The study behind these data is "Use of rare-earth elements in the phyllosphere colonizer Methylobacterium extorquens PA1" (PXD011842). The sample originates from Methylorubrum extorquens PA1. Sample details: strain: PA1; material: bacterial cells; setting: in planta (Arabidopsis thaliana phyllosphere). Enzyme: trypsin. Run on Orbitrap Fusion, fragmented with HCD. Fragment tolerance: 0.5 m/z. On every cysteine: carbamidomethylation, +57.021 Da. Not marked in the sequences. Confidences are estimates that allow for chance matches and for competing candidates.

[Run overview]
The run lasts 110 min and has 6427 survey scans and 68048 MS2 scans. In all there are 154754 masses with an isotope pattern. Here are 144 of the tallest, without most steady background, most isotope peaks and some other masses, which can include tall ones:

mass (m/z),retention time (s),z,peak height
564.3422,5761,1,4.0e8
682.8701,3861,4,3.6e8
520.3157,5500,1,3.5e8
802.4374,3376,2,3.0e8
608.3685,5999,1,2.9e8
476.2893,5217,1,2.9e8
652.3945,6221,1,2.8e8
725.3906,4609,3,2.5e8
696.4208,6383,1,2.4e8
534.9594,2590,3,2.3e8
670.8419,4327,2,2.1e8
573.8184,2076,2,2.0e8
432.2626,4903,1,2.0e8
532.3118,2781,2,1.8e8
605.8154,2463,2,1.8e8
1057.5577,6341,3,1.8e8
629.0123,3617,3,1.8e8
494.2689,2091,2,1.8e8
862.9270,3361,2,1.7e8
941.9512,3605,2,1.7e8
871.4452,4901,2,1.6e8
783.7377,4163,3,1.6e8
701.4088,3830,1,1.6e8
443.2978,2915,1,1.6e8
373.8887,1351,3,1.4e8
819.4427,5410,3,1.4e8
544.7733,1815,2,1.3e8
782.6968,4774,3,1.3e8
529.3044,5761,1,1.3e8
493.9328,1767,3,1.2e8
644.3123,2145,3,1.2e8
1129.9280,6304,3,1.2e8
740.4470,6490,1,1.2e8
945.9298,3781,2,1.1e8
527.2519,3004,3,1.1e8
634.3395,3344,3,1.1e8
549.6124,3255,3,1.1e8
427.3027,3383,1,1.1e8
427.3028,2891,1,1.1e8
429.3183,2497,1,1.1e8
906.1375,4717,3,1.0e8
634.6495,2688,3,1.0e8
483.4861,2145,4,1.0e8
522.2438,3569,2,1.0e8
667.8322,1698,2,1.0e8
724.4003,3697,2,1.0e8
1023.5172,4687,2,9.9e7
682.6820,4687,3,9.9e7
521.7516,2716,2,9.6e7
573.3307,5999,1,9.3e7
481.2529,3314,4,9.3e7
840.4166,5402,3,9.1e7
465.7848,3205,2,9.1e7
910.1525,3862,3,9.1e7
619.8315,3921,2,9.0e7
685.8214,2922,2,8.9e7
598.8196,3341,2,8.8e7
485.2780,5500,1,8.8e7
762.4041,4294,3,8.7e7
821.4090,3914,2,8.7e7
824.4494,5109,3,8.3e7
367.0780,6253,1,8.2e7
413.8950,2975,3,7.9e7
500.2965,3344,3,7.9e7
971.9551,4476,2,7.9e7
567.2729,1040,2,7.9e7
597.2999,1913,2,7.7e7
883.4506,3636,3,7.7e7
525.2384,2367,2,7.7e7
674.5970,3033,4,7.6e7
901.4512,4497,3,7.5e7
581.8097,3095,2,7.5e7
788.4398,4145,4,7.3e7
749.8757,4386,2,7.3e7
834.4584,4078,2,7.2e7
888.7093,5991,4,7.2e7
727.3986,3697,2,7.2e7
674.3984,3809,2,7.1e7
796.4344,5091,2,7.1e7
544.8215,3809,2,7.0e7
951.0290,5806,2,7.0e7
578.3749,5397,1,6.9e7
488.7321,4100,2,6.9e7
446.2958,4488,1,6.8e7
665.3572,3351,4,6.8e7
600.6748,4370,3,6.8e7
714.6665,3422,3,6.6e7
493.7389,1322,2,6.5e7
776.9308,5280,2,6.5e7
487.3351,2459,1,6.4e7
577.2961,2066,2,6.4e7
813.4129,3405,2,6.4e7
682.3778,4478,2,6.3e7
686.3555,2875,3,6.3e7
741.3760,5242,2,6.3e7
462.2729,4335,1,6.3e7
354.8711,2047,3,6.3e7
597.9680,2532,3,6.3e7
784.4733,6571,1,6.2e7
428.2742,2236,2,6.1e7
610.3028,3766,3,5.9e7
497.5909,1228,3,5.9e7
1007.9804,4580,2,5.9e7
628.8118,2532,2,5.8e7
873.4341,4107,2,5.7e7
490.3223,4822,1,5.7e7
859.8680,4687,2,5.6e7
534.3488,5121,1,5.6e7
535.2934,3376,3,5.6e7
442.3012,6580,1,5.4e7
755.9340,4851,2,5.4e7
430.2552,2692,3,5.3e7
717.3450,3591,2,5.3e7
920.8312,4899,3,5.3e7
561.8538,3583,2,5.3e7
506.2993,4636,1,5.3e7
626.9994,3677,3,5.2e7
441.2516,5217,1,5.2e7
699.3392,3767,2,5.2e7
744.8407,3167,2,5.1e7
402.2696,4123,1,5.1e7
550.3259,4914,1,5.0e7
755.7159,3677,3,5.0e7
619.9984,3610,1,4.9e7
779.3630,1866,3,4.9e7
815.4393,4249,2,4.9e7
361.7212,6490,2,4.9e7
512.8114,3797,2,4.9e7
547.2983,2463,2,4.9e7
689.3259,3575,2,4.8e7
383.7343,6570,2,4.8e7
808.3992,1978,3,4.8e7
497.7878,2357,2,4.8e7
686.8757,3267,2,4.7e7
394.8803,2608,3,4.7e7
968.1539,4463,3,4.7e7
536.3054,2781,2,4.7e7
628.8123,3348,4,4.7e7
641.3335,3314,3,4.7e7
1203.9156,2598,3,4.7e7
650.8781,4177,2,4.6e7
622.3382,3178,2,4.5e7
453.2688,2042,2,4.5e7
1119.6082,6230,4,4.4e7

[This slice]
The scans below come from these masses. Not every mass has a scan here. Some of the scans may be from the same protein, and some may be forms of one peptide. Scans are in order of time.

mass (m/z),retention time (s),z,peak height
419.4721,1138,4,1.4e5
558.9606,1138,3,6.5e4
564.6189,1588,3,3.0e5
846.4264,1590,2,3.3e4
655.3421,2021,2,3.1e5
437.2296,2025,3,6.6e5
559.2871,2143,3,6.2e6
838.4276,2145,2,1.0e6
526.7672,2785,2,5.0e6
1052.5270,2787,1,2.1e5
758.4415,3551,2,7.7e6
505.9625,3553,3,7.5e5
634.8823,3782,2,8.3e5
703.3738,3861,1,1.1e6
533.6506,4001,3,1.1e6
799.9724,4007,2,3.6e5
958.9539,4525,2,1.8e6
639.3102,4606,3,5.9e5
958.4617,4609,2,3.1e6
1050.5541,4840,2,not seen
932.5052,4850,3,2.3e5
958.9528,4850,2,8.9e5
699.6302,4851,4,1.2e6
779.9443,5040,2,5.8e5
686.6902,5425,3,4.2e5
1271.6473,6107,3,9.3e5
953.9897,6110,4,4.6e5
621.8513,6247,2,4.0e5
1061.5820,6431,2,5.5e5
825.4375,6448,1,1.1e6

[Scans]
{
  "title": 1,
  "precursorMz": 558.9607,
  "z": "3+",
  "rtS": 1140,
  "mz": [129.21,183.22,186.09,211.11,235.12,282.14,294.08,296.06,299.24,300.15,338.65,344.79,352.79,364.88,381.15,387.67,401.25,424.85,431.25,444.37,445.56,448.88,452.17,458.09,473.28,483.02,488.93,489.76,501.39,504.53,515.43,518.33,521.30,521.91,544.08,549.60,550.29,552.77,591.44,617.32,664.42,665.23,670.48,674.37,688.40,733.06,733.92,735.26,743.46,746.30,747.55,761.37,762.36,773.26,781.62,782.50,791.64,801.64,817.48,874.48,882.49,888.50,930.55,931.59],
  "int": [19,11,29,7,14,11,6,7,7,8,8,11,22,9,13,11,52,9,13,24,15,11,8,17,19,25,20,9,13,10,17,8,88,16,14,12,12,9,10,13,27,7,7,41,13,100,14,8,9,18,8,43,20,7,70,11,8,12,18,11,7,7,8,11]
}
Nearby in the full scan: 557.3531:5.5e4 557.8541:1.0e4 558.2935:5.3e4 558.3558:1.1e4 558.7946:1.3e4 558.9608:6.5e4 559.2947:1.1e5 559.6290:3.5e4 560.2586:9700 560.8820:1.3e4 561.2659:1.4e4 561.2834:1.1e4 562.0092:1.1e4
Candidates, best first:
1. LPHRPAELSGGEQQR: very high, 99%
Matched peaks: 431.25: y3 +QQR | 617.32: y5 +GE | 674.37: y6 +G | 761.37: y7 +S | 381.15: y7^2+ | 874.48: y8 +L | 664.42: y12^2+ | 733.06: y13^2+ +H | 781.62: y14^2+ +P | 211.11: b2 +LP | 801.64: b7 | 401.25: b7^2+ | 458.09: b8^2+ +L | 501.39: b9^2+ +S | 448.88: b8-H2O^2+ | 183.22: a2 | 762.36: y7 M+1

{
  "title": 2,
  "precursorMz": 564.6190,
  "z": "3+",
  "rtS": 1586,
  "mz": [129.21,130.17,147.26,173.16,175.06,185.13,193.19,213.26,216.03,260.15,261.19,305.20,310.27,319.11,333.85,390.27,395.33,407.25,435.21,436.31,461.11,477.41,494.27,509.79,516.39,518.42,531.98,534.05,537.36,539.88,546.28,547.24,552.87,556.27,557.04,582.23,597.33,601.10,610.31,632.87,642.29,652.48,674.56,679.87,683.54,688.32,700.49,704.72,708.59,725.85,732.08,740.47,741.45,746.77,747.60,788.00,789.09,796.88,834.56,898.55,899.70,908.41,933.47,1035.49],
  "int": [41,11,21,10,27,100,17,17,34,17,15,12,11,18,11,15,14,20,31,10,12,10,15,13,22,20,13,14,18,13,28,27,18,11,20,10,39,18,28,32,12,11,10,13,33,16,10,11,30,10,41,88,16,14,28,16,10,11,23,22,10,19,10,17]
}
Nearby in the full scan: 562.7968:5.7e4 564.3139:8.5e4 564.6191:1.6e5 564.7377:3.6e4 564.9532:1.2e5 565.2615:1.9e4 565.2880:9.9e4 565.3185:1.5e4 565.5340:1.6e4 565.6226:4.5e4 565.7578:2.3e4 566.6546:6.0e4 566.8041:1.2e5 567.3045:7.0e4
Candidates, best first:
1. VINTASAHSM(ox)VASPYK: very high, 99%
Matched peaks: 147.26: y1 +K | 310.27: y2 +Y | 407.25: y3 +P | 494.27: y4 +S | 898.55: y8 | 1035.49: y9 +H | 518.42: y9^2+ | 597.33: y11^2+ +SA | 632.87: y12^2+ +A | 683.54: y13^2+ +T | 740.47: y14^2+ +N | 796.88: y15^2+ +I | 531.98: y15^3+ | 213.26: b2 +VI | 129.21: y1-H2O | 390.27: y3-NH3 | 185.13: a2 | 899.70: y8 M+1

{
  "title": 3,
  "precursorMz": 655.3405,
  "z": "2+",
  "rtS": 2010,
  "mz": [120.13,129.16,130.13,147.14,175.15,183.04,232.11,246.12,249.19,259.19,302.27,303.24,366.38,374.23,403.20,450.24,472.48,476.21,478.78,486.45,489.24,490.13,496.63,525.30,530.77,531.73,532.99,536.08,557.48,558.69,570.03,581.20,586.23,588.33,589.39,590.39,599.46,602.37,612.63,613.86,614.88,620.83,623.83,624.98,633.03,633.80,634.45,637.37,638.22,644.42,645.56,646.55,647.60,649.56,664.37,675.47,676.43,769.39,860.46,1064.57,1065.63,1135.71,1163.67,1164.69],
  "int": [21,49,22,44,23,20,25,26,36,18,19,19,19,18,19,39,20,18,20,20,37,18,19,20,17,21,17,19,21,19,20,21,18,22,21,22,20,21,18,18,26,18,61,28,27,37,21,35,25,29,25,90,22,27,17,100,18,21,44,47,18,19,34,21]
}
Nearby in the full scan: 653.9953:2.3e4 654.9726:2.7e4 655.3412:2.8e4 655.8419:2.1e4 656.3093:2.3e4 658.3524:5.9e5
Candidates, best first:
1. TRSGIESEFGVK: high, 95%
Matched peaks: 147.14: y1 +K | 246.12: y2 +V | 303.24: y3 +G | 450.24: y4 +F | 644.42: b6 | 366.38: b7^2+ +S | 860.46: b8 +E | 1064.57: b10 +FG | 532.99: b10^2+ | 1163.67: b11 +V | 129.16: y1-H2O | 374.23: a4 | 646.55: precursor-H2O^2+ | 120.13: immonium F | 1065.63: b10 M+1 | 1164.69: b11 M+1

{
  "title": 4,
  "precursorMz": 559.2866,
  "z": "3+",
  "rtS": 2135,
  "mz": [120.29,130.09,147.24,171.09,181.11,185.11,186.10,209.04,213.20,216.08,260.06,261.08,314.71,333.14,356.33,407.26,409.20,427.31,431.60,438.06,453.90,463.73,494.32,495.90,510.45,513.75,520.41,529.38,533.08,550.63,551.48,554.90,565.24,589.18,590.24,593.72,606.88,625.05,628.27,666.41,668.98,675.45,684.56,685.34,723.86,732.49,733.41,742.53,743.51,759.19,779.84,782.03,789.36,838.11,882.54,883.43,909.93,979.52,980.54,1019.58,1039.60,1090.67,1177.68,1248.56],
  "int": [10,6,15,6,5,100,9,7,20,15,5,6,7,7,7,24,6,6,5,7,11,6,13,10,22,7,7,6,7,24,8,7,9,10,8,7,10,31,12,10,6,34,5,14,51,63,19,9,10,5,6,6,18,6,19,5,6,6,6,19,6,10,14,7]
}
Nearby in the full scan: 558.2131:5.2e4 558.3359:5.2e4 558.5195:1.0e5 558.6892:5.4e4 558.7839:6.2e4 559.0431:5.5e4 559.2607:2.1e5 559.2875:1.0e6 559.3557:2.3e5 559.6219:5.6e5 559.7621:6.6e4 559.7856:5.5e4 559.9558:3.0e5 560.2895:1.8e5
Relative to scan 2, this peptide measures about 16.00 Da lighter. The peaks in common include scan 2's b2, y1, y3 and y4. Moved by the same mass, divided by the ion's charge: that scan's y8 to 882.54, y9 to 1019.58, y9^2+ to 510.45, y11^2+ to 589.18, y12^2+ to 625.05.
Candidates, best first:
1. VINTASAHSMVASPYK: very high, 99%
Matched peaks: 147.24: y1 +K | 407.26: y3 +PY | 494.32: y4 +S | 565.24: y5 +A | 882.54: y8 +SMV | 1019.58: y9 +H | 510.45: y9^2+ | 1090.67: y10 +A | 1177.68: y11 +S | 589.18: y11^2+ | 1248.56: y12 +A | 625.05: y12^2+ | 675.45: y13^2+ +T | 732.49: y14^2+ +N | 789.36: y15^2+ +I | 213.20: b2 +VI | 130.09: y1-NH3 | 666.41: y13-H2O^2+ | 185.11: a2 | 883.43: y8 M+1

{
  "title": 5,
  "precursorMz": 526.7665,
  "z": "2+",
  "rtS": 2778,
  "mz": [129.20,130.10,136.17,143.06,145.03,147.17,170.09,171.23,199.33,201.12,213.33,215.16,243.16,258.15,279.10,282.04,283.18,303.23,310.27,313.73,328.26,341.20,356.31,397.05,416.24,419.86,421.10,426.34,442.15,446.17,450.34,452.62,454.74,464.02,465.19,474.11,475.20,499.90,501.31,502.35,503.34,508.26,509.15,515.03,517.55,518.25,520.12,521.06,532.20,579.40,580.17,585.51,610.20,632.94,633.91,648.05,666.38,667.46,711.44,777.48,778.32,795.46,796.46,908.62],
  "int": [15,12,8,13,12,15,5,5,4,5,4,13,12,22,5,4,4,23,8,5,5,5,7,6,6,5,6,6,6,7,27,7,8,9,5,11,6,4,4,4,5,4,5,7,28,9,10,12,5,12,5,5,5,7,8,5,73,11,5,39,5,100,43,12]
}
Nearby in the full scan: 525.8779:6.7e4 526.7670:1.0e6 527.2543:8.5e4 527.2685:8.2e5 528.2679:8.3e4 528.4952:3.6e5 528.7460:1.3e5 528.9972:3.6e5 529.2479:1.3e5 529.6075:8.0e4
Against scan 3, the neutral mass is about 257.15 Da lighter. Recurring here: scan 3's y1, y3 and y4.
Candidates, best first:
1. SGIESEFGVK: very high, 99%
Matched peaks: 147.17: y1 +K | 303.23: y3 +GV | 450.34: y4 +F | 579.40: y5 +E | 666.38: y6 +S | 795.46: y7 +E | 908.62: y8 +I | 454.74: y8^2+ | 145.03: b2 +SG | 258.15: b3 +I | 129.20: y1-H2O | 667.46: y6 M+1 | 796.46: y7 M+1

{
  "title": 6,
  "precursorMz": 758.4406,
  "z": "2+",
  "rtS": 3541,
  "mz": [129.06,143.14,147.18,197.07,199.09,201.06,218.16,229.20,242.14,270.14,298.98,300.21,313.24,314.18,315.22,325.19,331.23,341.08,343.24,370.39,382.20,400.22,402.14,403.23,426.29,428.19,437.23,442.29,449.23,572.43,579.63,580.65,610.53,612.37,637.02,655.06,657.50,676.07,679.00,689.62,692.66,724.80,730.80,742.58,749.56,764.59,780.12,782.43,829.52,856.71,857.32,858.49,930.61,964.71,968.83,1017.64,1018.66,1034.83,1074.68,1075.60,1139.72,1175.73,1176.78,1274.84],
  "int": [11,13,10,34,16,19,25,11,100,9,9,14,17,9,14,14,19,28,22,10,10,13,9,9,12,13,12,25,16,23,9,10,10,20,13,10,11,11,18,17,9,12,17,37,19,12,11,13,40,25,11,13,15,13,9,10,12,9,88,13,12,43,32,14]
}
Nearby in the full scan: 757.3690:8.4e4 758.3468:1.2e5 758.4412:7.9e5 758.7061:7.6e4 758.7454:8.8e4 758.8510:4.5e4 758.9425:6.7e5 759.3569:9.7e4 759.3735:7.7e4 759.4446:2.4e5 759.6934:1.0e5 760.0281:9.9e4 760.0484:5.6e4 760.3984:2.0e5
Candidates, best first:
1. AAVVTGSTSGIGLAIAK: very high, 99%
Matched peaks: 147.18: y1 +K | 218.16: y2 +A | 331.23: y3 +I | 572.43: y6 +GLA | 742.58: y8 +GI | 829.52: y9 +S | 930.61: y10 +T | 1017.64: y11 +S | 1074.68: y12 +G | 1175.73: y13 +T | 1274.84: y14 +V | 143.14: b2 +AA | 242.14: b3 +V | 442.29: b5 +VT | 129.06: y1-H2O | 313.24: a4 or y3-H2O | 749.56: precursor-H2O^2+ | 1075.60: y12 M+1 | 1176.78: y13 M+1

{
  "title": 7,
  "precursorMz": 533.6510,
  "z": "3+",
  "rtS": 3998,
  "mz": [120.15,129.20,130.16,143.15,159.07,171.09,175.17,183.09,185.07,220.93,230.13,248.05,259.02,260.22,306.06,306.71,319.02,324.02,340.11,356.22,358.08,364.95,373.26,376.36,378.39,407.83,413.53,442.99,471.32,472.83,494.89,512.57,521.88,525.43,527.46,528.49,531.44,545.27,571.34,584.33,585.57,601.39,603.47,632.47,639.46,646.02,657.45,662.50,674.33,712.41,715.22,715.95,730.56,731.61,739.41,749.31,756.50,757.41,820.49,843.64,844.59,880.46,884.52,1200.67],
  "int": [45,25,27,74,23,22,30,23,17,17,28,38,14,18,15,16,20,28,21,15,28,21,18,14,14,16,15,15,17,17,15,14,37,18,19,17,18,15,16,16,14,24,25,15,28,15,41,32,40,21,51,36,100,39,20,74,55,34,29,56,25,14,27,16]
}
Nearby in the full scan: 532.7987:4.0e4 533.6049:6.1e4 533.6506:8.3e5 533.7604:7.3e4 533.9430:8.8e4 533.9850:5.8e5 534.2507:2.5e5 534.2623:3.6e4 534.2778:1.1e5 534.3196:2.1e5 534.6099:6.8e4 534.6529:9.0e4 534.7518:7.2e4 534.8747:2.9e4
Candidates, best first:
1. GLTKEQVIEEVLLK: very high, 99%
Matched peaks: 260.22: y2 +LK | 373.26: y3 +L | 601.39: y5 +EV | 730.56: y6 +E | 843.64: y7 +I | 715.22: y12^2+ | 171.09: b2 +GL | 657.45: b6 | 756.50: b7 +V | 129.20: y1-H2O | 130.16: y1-NH3 | 712.41: y6-H2O | 413.53: y7-H2O^2+ | 639.46: b6-H2O | 143.15: a2 | 731.61: y6 M+1 | 757.41: b7 M+1 | 844.59: y7 M+1

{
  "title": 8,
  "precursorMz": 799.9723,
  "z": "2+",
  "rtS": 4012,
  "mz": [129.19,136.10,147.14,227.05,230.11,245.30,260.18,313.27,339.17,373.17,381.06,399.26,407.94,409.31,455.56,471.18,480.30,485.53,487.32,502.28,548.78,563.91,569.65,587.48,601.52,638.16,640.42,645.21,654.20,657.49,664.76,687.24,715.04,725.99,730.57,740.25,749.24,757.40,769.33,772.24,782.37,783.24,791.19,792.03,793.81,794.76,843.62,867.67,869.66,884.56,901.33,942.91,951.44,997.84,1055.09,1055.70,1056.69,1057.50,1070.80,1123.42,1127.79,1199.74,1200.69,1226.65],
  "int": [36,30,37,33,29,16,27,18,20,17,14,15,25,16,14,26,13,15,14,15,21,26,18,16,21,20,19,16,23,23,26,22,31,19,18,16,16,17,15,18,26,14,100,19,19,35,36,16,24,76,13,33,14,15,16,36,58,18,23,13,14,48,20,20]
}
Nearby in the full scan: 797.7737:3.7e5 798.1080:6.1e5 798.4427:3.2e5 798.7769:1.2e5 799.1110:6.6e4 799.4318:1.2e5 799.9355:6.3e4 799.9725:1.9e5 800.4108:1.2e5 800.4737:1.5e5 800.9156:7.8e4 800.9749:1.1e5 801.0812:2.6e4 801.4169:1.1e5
Same neutral mass as scan 7, in a different charge state and at about the same time. Recurring here: that scan's b6, y2, y3, y5, y6, y7 and y12^2+.
Candidates, best first:
1. GLTKEQVIEEVLLK: very high, 99%
Matched peaks: 147.14: y1 +K | 260.18: y2 +L | 373.17: y3 +L | 601.52: y5 +EV | 730.57: y6 +E | 843.62: y7 +I | 942.91: y8 +V | 1070.80: y9 +Q | 1199.74: y10 +E | 664.76: y11^2+ +K | 715.04: y12^2+ +T | 657.49: b6 | 869.66: b8 +VI | 1127.79: b10 +EE | 1226.65: b11 +V | 129.19: y1-H2O | 640.42: b6-NH3 | 791.19: precursor-H2O^2+ | 1200.69: y10 M+1

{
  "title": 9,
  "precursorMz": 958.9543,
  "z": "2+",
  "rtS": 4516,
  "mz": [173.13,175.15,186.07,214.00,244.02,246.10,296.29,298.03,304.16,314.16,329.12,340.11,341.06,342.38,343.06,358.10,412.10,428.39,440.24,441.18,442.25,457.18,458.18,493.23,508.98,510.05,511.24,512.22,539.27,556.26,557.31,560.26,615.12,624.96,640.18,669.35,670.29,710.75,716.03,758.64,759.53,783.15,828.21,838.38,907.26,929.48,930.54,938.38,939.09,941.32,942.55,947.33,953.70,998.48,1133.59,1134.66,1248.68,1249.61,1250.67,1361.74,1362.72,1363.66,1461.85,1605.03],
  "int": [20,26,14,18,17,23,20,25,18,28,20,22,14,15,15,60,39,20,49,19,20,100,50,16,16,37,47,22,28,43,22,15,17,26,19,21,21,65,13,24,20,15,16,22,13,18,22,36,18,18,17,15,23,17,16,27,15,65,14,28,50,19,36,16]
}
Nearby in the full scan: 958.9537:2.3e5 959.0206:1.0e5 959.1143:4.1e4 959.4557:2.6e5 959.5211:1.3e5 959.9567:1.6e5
Candidates, best first:
1. DGANVVLN(deam)GFGNPEDIER: high, 95%
Matched peaks: 175.15: y1 +R | 304.16: y2 +E | 929.48: y8 | 1133.59: y10 +GF | 1248.68: y11 +N(deam) | 624.96: y11^2+ | 1361.74: y12 +L | 173.13: b2 +DG | 244.02: b3 +A | 358.10: b4 +N | 457.18: b5 +V | 556.26: b6 +V | 669.35: b7 +L | 340.11: b4-H2O | 440.24: b5-NH3 | 539.27: b6-NH3 | 441.18: b5-NH3 M+1

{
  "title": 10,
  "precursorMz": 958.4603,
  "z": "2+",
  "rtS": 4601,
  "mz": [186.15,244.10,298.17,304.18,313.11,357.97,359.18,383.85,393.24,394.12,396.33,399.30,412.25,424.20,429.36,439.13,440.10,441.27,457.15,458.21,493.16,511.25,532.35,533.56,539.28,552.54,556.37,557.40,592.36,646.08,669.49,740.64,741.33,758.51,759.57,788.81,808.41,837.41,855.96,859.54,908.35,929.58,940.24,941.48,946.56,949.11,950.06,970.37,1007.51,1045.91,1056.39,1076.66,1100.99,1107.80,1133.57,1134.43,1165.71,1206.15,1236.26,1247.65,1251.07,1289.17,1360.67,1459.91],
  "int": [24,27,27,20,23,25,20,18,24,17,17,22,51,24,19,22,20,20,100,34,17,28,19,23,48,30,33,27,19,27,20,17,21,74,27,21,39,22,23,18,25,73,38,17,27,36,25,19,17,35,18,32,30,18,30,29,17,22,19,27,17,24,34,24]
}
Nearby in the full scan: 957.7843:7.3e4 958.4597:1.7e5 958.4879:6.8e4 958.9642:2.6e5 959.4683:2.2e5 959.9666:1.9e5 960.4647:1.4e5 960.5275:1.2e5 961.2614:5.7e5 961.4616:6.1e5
Compared with scan 9, this peptide measures about 0.99 Da lighter. Shared peaks include that scan's b3, b4, b5, b6, b7, y2, y8 and y10.
Candidates, best first:
1. DGANVVLNGFGNPEDIER: very high, 99%
Matched peaks: 304.18: y2 +ER | 532.35: y4 +DI | 758.51: y6 +PE | 929.58: y8 +GN | 1076.66: y9 +F | 1133.57: y10 +G | 1247.65: y11 +N | 1360.67: y12 +L | 1459.91: y13 +V | 244.10: b3 +DGA | 357.97: b4 +N | 457.15: b5 +V | 556.37: b6 +V | 669.49: b7 +L | 399.30: y3-H2O | 741.33: y6-NH3 | 439.13: b5-H2O | 429.36: a5 | 949.11: precursor-H2O^2+ | 458.21: b5 M+1 | 759.57: y6 M+1

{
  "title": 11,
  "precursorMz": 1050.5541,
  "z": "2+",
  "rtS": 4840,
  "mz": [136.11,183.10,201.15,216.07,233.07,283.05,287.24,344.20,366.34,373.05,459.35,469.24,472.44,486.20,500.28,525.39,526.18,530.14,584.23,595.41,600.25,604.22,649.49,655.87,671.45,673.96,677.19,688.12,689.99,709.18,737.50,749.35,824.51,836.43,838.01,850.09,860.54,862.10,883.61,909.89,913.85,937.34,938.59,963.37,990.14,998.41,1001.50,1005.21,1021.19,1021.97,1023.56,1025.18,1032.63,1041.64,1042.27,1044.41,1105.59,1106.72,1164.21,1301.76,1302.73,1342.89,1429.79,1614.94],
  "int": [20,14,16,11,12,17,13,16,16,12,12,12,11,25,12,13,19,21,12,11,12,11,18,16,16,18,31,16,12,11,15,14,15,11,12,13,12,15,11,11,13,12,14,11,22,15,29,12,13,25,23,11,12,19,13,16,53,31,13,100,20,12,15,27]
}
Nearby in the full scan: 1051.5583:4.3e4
Candidates, best first:
1. AQTNAGGAQPVPALFFAGVQR: very high, 99%
Matched peaks: 459.35: y4 | 530.14: y5 +A | 677.19: y6 +F | 824.51: y7 +F | 937.34: y8 +L | 1105.59: y10 +PA | 1301.76: y12 +PV | 1429.79: y13 +Q | 1614.94: y16 +GGA | 486.20: b5 | 600.25: b7 +GG | 671.45: b8 +A | 183.10: b2-NH3 | 283.05: b3-H2O | 469.24: b5-NH3 | 525.39: b6-H2O | 526.18: b6-NH3 | 1041.64: precursor-H2O^2+ | 1106.72: y10 M+1 | 1302.73: y12 M+1

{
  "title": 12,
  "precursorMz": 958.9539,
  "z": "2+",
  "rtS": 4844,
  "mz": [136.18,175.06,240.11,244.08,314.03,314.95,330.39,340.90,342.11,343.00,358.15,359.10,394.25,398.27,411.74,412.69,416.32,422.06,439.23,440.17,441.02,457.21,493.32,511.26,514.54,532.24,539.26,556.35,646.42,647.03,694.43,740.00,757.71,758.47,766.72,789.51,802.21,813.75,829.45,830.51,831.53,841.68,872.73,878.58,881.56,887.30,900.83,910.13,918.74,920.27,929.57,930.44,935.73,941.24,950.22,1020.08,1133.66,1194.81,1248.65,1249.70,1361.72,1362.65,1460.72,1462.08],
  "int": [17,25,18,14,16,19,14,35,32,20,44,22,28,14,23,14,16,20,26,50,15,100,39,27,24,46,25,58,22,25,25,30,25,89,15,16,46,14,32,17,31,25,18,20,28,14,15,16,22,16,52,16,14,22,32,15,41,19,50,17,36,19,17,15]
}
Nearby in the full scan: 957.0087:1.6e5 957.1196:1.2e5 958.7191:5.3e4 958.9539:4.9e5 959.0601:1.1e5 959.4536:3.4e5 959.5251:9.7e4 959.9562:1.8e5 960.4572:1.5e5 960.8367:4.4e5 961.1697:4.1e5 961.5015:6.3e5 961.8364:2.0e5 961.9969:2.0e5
Same precursor as scan 9, but 5 min later. Recurring here: that scan's b4, b5, b6, y1, y8, y10, y11 and y12.
Candidates, best first:
1. DGANVVLN(deam)GFGNPEDIER: very high, 99%
Matched peaks: 175.06: y1 +R | 532.24: y4 +DIE | 758.47: y6 +PE | 929.57: y8 +GN | 1133.66: y10 +GF | 1248.65: y11 +N(deam) | 1361.72: y12 +L | 1460.72: y13 +V | 244.08: b3 +DGA | 358.15: b4 +N | 457.21: b5 +V | 556.35: b6 +V | 841.68: b9 +LN(deam)G | 439.23: b5-H2O | 440.17: b5-NH3 | 539.26: b6-NH3 | 950.22: precursor-H2O^2+ | 441.02: b5-NH3 M+1 | 930.44: y8 M+1 | 1249.70: y11 M+1 | 1362.65: y12 M+1

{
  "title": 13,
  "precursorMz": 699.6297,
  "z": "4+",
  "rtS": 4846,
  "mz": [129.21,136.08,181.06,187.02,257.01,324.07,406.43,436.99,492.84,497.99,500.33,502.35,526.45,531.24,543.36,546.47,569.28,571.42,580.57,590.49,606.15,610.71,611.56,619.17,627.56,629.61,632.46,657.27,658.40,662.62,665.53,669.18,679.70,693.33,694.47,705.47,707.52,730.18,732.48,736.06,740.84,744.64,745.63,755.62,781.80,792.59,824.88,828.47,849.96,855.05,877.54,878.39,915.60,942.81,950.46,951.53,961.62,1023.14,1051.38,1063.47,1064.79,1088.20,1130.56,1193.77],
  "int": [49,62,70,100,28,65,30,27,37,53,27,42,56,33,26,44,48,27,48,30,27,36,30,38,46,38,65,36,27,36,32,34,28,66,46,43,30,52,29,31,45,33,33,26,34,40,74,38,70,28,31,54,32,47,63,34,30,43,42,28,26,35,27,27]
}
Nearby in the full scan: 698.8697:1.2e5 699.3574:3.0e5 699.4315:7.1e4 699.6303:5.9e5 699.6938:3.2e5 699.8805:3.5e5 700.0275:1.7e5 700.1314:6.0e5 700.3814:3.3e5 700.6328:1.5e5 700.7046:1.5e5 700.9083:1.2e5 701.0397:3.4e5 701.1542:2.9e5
Candidates, best first:
1. YCIQCGLVKPTALVEIASVAHIGKPA: very high, 99%
Matched peaks: 187.02: y2 +PA | 693.33: y7 | 792.59: y8 +V | 950.46: y10 +AS | 1063.47: y11 +I | 492.84: y15^3+ | 526.45: y16^3+ +T | 744.64: y22^3+ | 824.88: y24^3+ +IQ | 324.07: b2 +YC | 436.99: b3 +I | 878.39: y25^3+ or b7-NH3 | 136.08: immonium Y | 951.53: y10 M+1

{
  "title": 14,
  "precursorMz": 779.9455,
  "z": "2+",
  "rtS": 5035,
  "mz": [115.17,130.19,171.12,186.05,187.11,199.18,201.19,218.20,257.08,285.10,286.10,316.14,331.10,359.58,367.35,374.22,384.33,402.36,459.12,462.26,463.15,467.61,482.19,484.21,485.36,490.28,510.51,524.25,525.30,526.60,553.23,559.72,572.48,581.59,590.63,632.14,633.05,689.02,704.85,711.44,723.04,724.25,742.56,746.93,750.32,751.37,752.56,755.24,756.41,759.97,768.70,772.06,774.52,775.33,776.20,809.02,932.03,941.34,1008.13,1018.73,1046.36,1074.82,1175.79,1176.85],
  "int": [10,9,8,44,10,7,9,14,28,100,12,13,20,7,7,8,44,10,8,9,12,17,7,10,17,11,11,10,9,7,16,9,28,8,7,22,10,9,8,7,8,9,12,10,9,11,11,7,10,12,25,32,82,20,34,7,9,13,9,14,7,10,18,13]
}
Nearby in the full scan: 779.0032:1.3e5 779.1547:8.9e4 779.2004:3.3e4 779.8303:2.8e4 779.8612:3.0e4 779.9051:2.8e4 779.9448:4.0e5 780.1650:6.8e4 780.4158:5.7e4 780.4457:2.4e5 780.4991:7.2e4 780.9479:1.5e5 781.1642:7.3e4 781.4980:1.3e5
Against scan 6, this peptide measures about 43.01 Da heavier. Shared peaks include that scan's y2, y6, y8, y12 and y13. Shifted by that mass: that scan's b2 to 186.05, b3 to 285.10, b5 to 485.36.
Candidates, best first:
1. (carb)-AAVVTGSTSGIGLAIAK: high, 90%
Matched peaks: 218.20: y2 +AK | 402.36: y4 +AI | 572.48: y6 +GL | 742.56: y8 +GI | 1074.82: y12 | 1175.79: y13 +T | 723.04: y16^2+ +AVV | 115.17: b1 +(carb)-A | 186.05: b2 +A | 285.10: b3 +V | 384.33: b4 +V | 485.36: b5 +T | 130.19: y1-NH3 | 201.19: y2-NH3 | 367.35: b4-NH3 | 1176.85: y13 M+1

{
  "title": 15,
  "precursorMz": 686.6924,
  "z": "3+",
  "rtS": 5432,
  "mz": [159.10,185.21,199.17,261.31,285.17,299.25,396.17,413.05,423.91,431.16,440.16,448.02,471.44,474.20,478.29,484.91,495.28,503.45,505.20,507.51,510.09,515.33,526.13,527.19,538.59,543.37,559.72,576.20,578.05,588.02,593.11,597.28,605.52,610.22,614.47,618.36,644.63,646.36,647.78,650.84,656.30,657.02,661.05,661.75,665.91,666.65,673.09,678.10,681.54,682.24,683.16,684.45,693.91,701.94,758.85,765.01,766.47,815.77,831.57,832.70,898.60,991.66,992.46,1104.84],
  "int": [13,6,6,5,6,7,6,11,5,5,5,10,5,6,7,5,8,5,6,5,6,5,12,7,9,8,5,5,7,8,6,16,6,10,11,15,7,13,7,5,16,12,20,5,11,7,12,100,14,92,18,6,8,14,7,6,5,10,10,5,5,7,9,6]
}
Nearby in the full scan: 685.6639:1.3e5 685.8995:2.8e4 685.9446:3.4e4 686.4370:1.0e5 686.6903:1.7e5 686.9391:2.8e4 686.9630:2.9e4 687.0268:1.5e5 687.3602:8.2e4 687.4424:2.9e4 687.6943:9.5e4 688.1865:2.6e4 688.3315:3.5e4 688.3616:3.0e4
Candidates, best first:
1. WDQIIALNLCSAFHTLR: very high, 98%
Matched peaks: 831.57: y7 | 610.22: y10^2+ +NLC | 701.94: y12^2+ +AL | 543.37: b4 | 656.30: b5 +I | 614.47: b10^2+ | 413.05: b3-NH3 | 526.13: y4 or b4-NH3 | 159.10: immonium W | 832.70: y7 M+1

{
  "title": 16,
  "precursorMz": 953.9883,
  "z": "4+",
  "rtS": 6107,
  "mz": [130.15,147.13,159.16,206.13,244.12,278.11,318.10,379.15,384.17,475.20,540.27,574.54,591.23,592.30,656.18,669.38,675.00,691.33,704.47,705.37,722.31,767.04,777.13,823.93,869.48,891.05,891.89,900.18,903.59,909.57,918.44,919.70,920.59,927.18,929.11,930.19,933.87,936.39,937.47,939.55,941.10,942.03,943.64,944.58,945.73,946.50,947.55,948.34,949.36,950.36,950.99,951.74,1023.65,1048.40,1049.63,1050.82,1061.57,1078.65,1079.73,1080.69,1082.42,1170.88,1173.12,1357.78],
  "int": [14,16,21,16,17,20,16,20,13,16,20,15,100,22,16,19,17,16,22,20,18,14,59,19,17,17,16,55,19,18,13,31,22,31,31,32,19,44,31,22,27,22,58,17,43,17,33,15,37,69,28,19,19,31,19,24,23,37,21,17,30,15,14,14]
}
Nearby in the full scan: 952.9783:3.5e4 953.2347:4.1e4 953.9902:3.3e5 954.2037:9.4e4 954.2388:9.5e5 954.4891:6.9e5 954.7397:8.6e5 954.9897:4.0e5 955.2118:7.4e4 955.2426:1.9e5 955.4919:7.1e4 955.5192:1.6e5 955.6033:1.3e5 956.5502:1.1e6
Candidates, best first:
1. TAALELATHGITVNCISPGYVWTPLVESQIPDTMK: high, 90%
Matched peaks: 147.13: y1 +K | 278.11: y2 +M | 379.15: y3 +T | 591.23: y5 +PD | 704.47: y6 +I | 919.70: y8 +SQ | 1048.40: y9 +E | 574.54: y10^2+ +V | 1357.78: y12 +PL | 244.12: b3 +TAA | 1078.65: b11 | 777.13: b15^2+ | 130.15: y1-NH3 | 947.55: b10-H2O | 159.16: immonium W | 592.30: y5 M+1 | 920.59: y8 M+1 | 1079.73: b11 M+1

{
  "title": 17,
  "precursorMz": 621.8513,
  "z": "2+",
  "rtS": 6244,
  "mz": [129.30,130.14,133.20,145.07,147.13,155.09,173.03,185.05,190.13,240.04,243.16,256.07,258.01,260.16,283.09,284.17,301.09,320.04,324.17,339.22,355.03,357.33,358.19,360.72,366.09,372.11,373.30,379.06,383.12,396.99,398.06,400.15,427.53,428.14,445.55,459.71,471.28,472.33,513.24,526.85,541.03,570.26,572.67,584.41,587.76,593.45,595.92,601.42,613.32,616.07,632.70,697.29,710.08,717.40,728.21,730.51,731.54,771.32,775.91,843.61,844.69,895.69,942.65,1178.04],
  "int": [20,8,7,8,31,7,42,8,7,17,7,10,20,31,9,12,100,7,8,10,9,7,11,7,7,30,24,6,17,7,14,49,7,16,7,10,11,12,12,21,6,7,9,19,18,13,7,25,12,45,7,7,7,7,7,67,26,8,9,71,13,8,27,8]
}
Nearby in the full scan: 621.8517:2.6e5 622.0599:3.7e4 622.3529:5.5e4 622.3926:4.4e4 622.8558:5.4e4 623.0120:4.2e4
Against scan 8, the neutral mass is about 356.24 Da lighter. Shared peaks include scan 8's y1, y2, y3, y5, y6, y7 and y8. Moved by the same mass: that scan's b6 to 301.09 (b2 here), b8 to 513.24 (b4 here), b10 to 771.32 (b6 here).
Candidates, best first:
1. (carb)-EQVIEEVLLK: high, 90%
Matched peaks: 147.13: y1 +K | 260.16: y2 +L | 373.30: y3 +L | 472.33: y4 +V | 601.42: y5 +E | 730.51: y6 +E | 843.61: y7 +I | 942.65: y8 +V | 173.03: b1 +(carb)-E | 301.09: b2 +Q | 400.15: b3 +V | 513.24: b4 +I | 771.32: b6 +EE | 243.16: y2-NH3 | 584.41: y5-NH3 | 526.85: y9-H2O^2+ | 283.09: b2-H2O | 284.17: b2-NH3 | 383.12: b3-NH3 | 145.07: a1 | 372.11: a3 | 731.54: y6 M+1 | 844.69: y7 M+1

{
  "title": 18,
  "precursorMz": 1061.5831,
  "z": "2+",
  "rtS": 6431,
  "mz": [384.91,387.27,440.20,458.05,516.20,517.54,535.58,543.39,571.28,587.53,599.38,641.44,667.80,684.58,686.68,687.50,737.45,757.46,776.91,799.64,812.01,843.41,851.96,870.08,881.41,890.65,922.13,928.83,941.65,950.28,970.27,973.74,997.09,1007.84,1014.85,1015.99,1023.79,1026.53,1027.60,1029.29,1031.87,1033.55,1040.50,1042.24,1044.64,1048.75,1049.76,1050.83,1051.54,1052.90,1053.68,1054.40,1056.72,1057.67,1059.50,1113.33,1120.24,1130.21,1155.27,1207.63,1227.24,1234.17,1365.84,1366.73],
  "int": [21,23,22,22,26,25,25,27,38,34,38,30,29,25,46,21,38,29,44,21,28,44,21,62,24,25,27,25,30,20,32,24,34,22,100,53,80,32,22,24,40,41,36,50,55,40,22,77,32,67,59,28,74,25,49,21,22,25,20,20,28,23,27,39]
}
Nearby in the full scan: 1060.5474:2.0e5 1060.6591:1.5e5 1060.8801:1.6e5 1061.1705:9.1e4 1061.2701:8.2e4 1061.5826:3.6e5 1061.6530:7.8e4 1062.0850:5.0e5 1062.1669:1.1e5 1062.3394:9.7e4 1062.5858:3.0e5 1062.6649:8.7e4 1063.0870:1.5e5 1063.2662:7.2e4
Candidates, best first:
1. GTDLAIWPGELVALVAPSGAGK: very high, 99%
Matched peaks: 516.20: y6 | 587.53: y7 +A | 799.64: y9 +LV | 1365.84: y15 | 776.91: y16^2+ +W | 1033.55: y21^2+ | 387.27: b4 | 458.05: b5 +A | 571.28: b6 +I | 757.46: b7 +W | 1040.50: b10 +PGE | 440.20: b5-H2O | 543.39: a6 | 1052.90: precursor-H2O^2+

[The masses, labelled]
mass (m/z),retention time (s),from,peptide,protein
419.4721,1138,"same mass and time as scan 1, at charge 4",LPHRPAELSGGEQQR,ABC transporter (A0A1S1P696)
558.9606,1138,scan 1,LPHRPAELSGGEQQR,ABC transporter (A0A1S1P696)
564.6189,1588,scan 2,VINTASAHSM(ox)VASPYK,3-hydroxybutyrate dehydrogenase (A0A1S1P4Y2)
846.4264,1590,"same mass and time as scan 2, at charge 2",VINTASAHSM(ox)VASPYK,3-hydroxybutyrate dehydrogenase (A0A1S1P4Y2)
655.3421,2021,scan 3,TRSGIESEFGVK,3-hydroxybutyrate dehydrogenase (A0A1S1P4Y2)
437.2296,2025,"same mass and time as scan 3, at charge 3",TRSGIESEFGVK,3-hydroxybutyrate dehydrogenase (A0A1S1P4Y2)
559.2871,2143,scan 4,VINTASAHSMVASPYK,3-hydroxybutyrate dehydrogenase (A0A1S1P4Y2)
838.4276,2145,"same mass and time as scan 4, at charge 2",VINTASAHSMVASPYK,3-hydroxybutyrate dehydrogenase (A0A1S1P4Y2)
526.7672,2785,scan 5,SGIESEFGVK,3-hydroxybutyrate dehydrogenase (A0A1S1P4Y2)
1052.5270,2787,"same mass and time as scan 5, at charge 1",SGIESEFGVK,3-hydroxybutyrate dehydrogenase (A0A1S1P4Y2)
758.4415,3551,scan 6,AAVVTGSTSGIGLAIAK,3-hydroxybutyrate dehydrogenase (A0A1S1P4Y2)
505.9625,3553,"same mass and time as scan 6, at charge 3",AAVVTGSTSGIGLAIAK,3-hydroxybutyrate dehydrogenase (A0A1S1P4Y2)
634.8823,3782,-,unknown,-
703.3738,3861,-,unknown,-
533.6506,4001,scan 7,GLTKEQVIEEVLLK,3-hydroxybutyrate dehydrogenase (A0A1S1P4Y2)
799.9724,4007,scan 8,GLTKEQVIEEVLLK,3-hydroxybutyrate dehydrogenase (A0A1S1P4Y2)
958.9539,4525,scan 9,DGANVVLN(deam)GFGNPEDIER,3-hydroxybutyrate dehydrogenase (A0A1S1P4Y2)
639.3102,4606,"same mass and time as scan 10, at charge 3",DGANVVLNGFGNPEDIER,3-hydroxybutyrate dehydrogenase (A0A1S1P4Y2)
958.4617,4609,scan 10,DGANVVLNGFGNPEDIER,3-hydroxybutyrate dehydrogenase (A0A1S1P4Y2)
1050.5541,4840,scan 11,AQTNAGGAQPVPALFFAGVQR,ABC transporter (A0A1S1P696)
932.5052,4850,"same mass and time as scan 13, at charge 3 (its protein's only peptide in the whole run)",YCIQCGLVKPTALVEIASVAHIGKPA,rutC (rests on one peptide)
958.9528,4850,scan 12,DGANVVLN(deam)GFGNPEDIER,3-hydroxybutyrate dehydrogenase (A0A1S1P4Y2)
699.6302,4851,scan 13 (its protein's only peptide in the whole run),YCIQCGLVKPTALVEIASVAHIGKPA,rutC (rests on one peptide)
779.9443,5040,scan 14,(carb)-AAVVTGSTSGIGLAIAK,3-hydroxybutyrate dehydrogenase (A0A1S1P4Y2)
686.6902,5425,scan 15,WDQIIALNLCSAFHTLR,3-hydroxybutyrate dehydrogenase (A0A1S1P4Y2)
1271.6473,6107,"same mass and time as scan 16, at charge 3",TAALELATHGITVNCISPGYVWTPLVESQIPDTMK,3-hydroxybutyrate dehydrogenase (A0A1S1P4Y2)
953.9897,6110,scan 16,TAALELATHGITVNCISPGYVWTPLVESQIPDTMK,3-hydroxybutyrate dehydrogenase (A0A1S1P4Y2)
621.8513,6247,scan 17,(carb)-EQVIEEVLLK,3-hydroxybutyrate dehydrogenase (A0A1S1P4Y2)
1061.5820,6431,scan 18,GTDLAIWPGELVALVAPSGAGK,ABC transporter (A0A1S1P696)
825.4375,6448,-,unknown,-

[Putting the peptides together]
- Scans 1, 11 and 18: 3 peptides of ABC transporter (BK022_09640, A0A1S1P696, Methylorubrum extorquens). These scans cover residues 2-22, 36-57 and 148-162 of its 236 residues.
- Scans 2, 3, 4, 5, 6, 7, 8, 9, 10, 12, 14, 15, 16 and 17: 9 peptides of 3-hydroxybutyrate dehydrogenase (BK022_13115, A0A1S1P4Y2, Methylorubrum extorquens). These scans cover residues 7-23, 28-57, 108-124, 138-153, 169-203 and 206-219 of its 261 residues.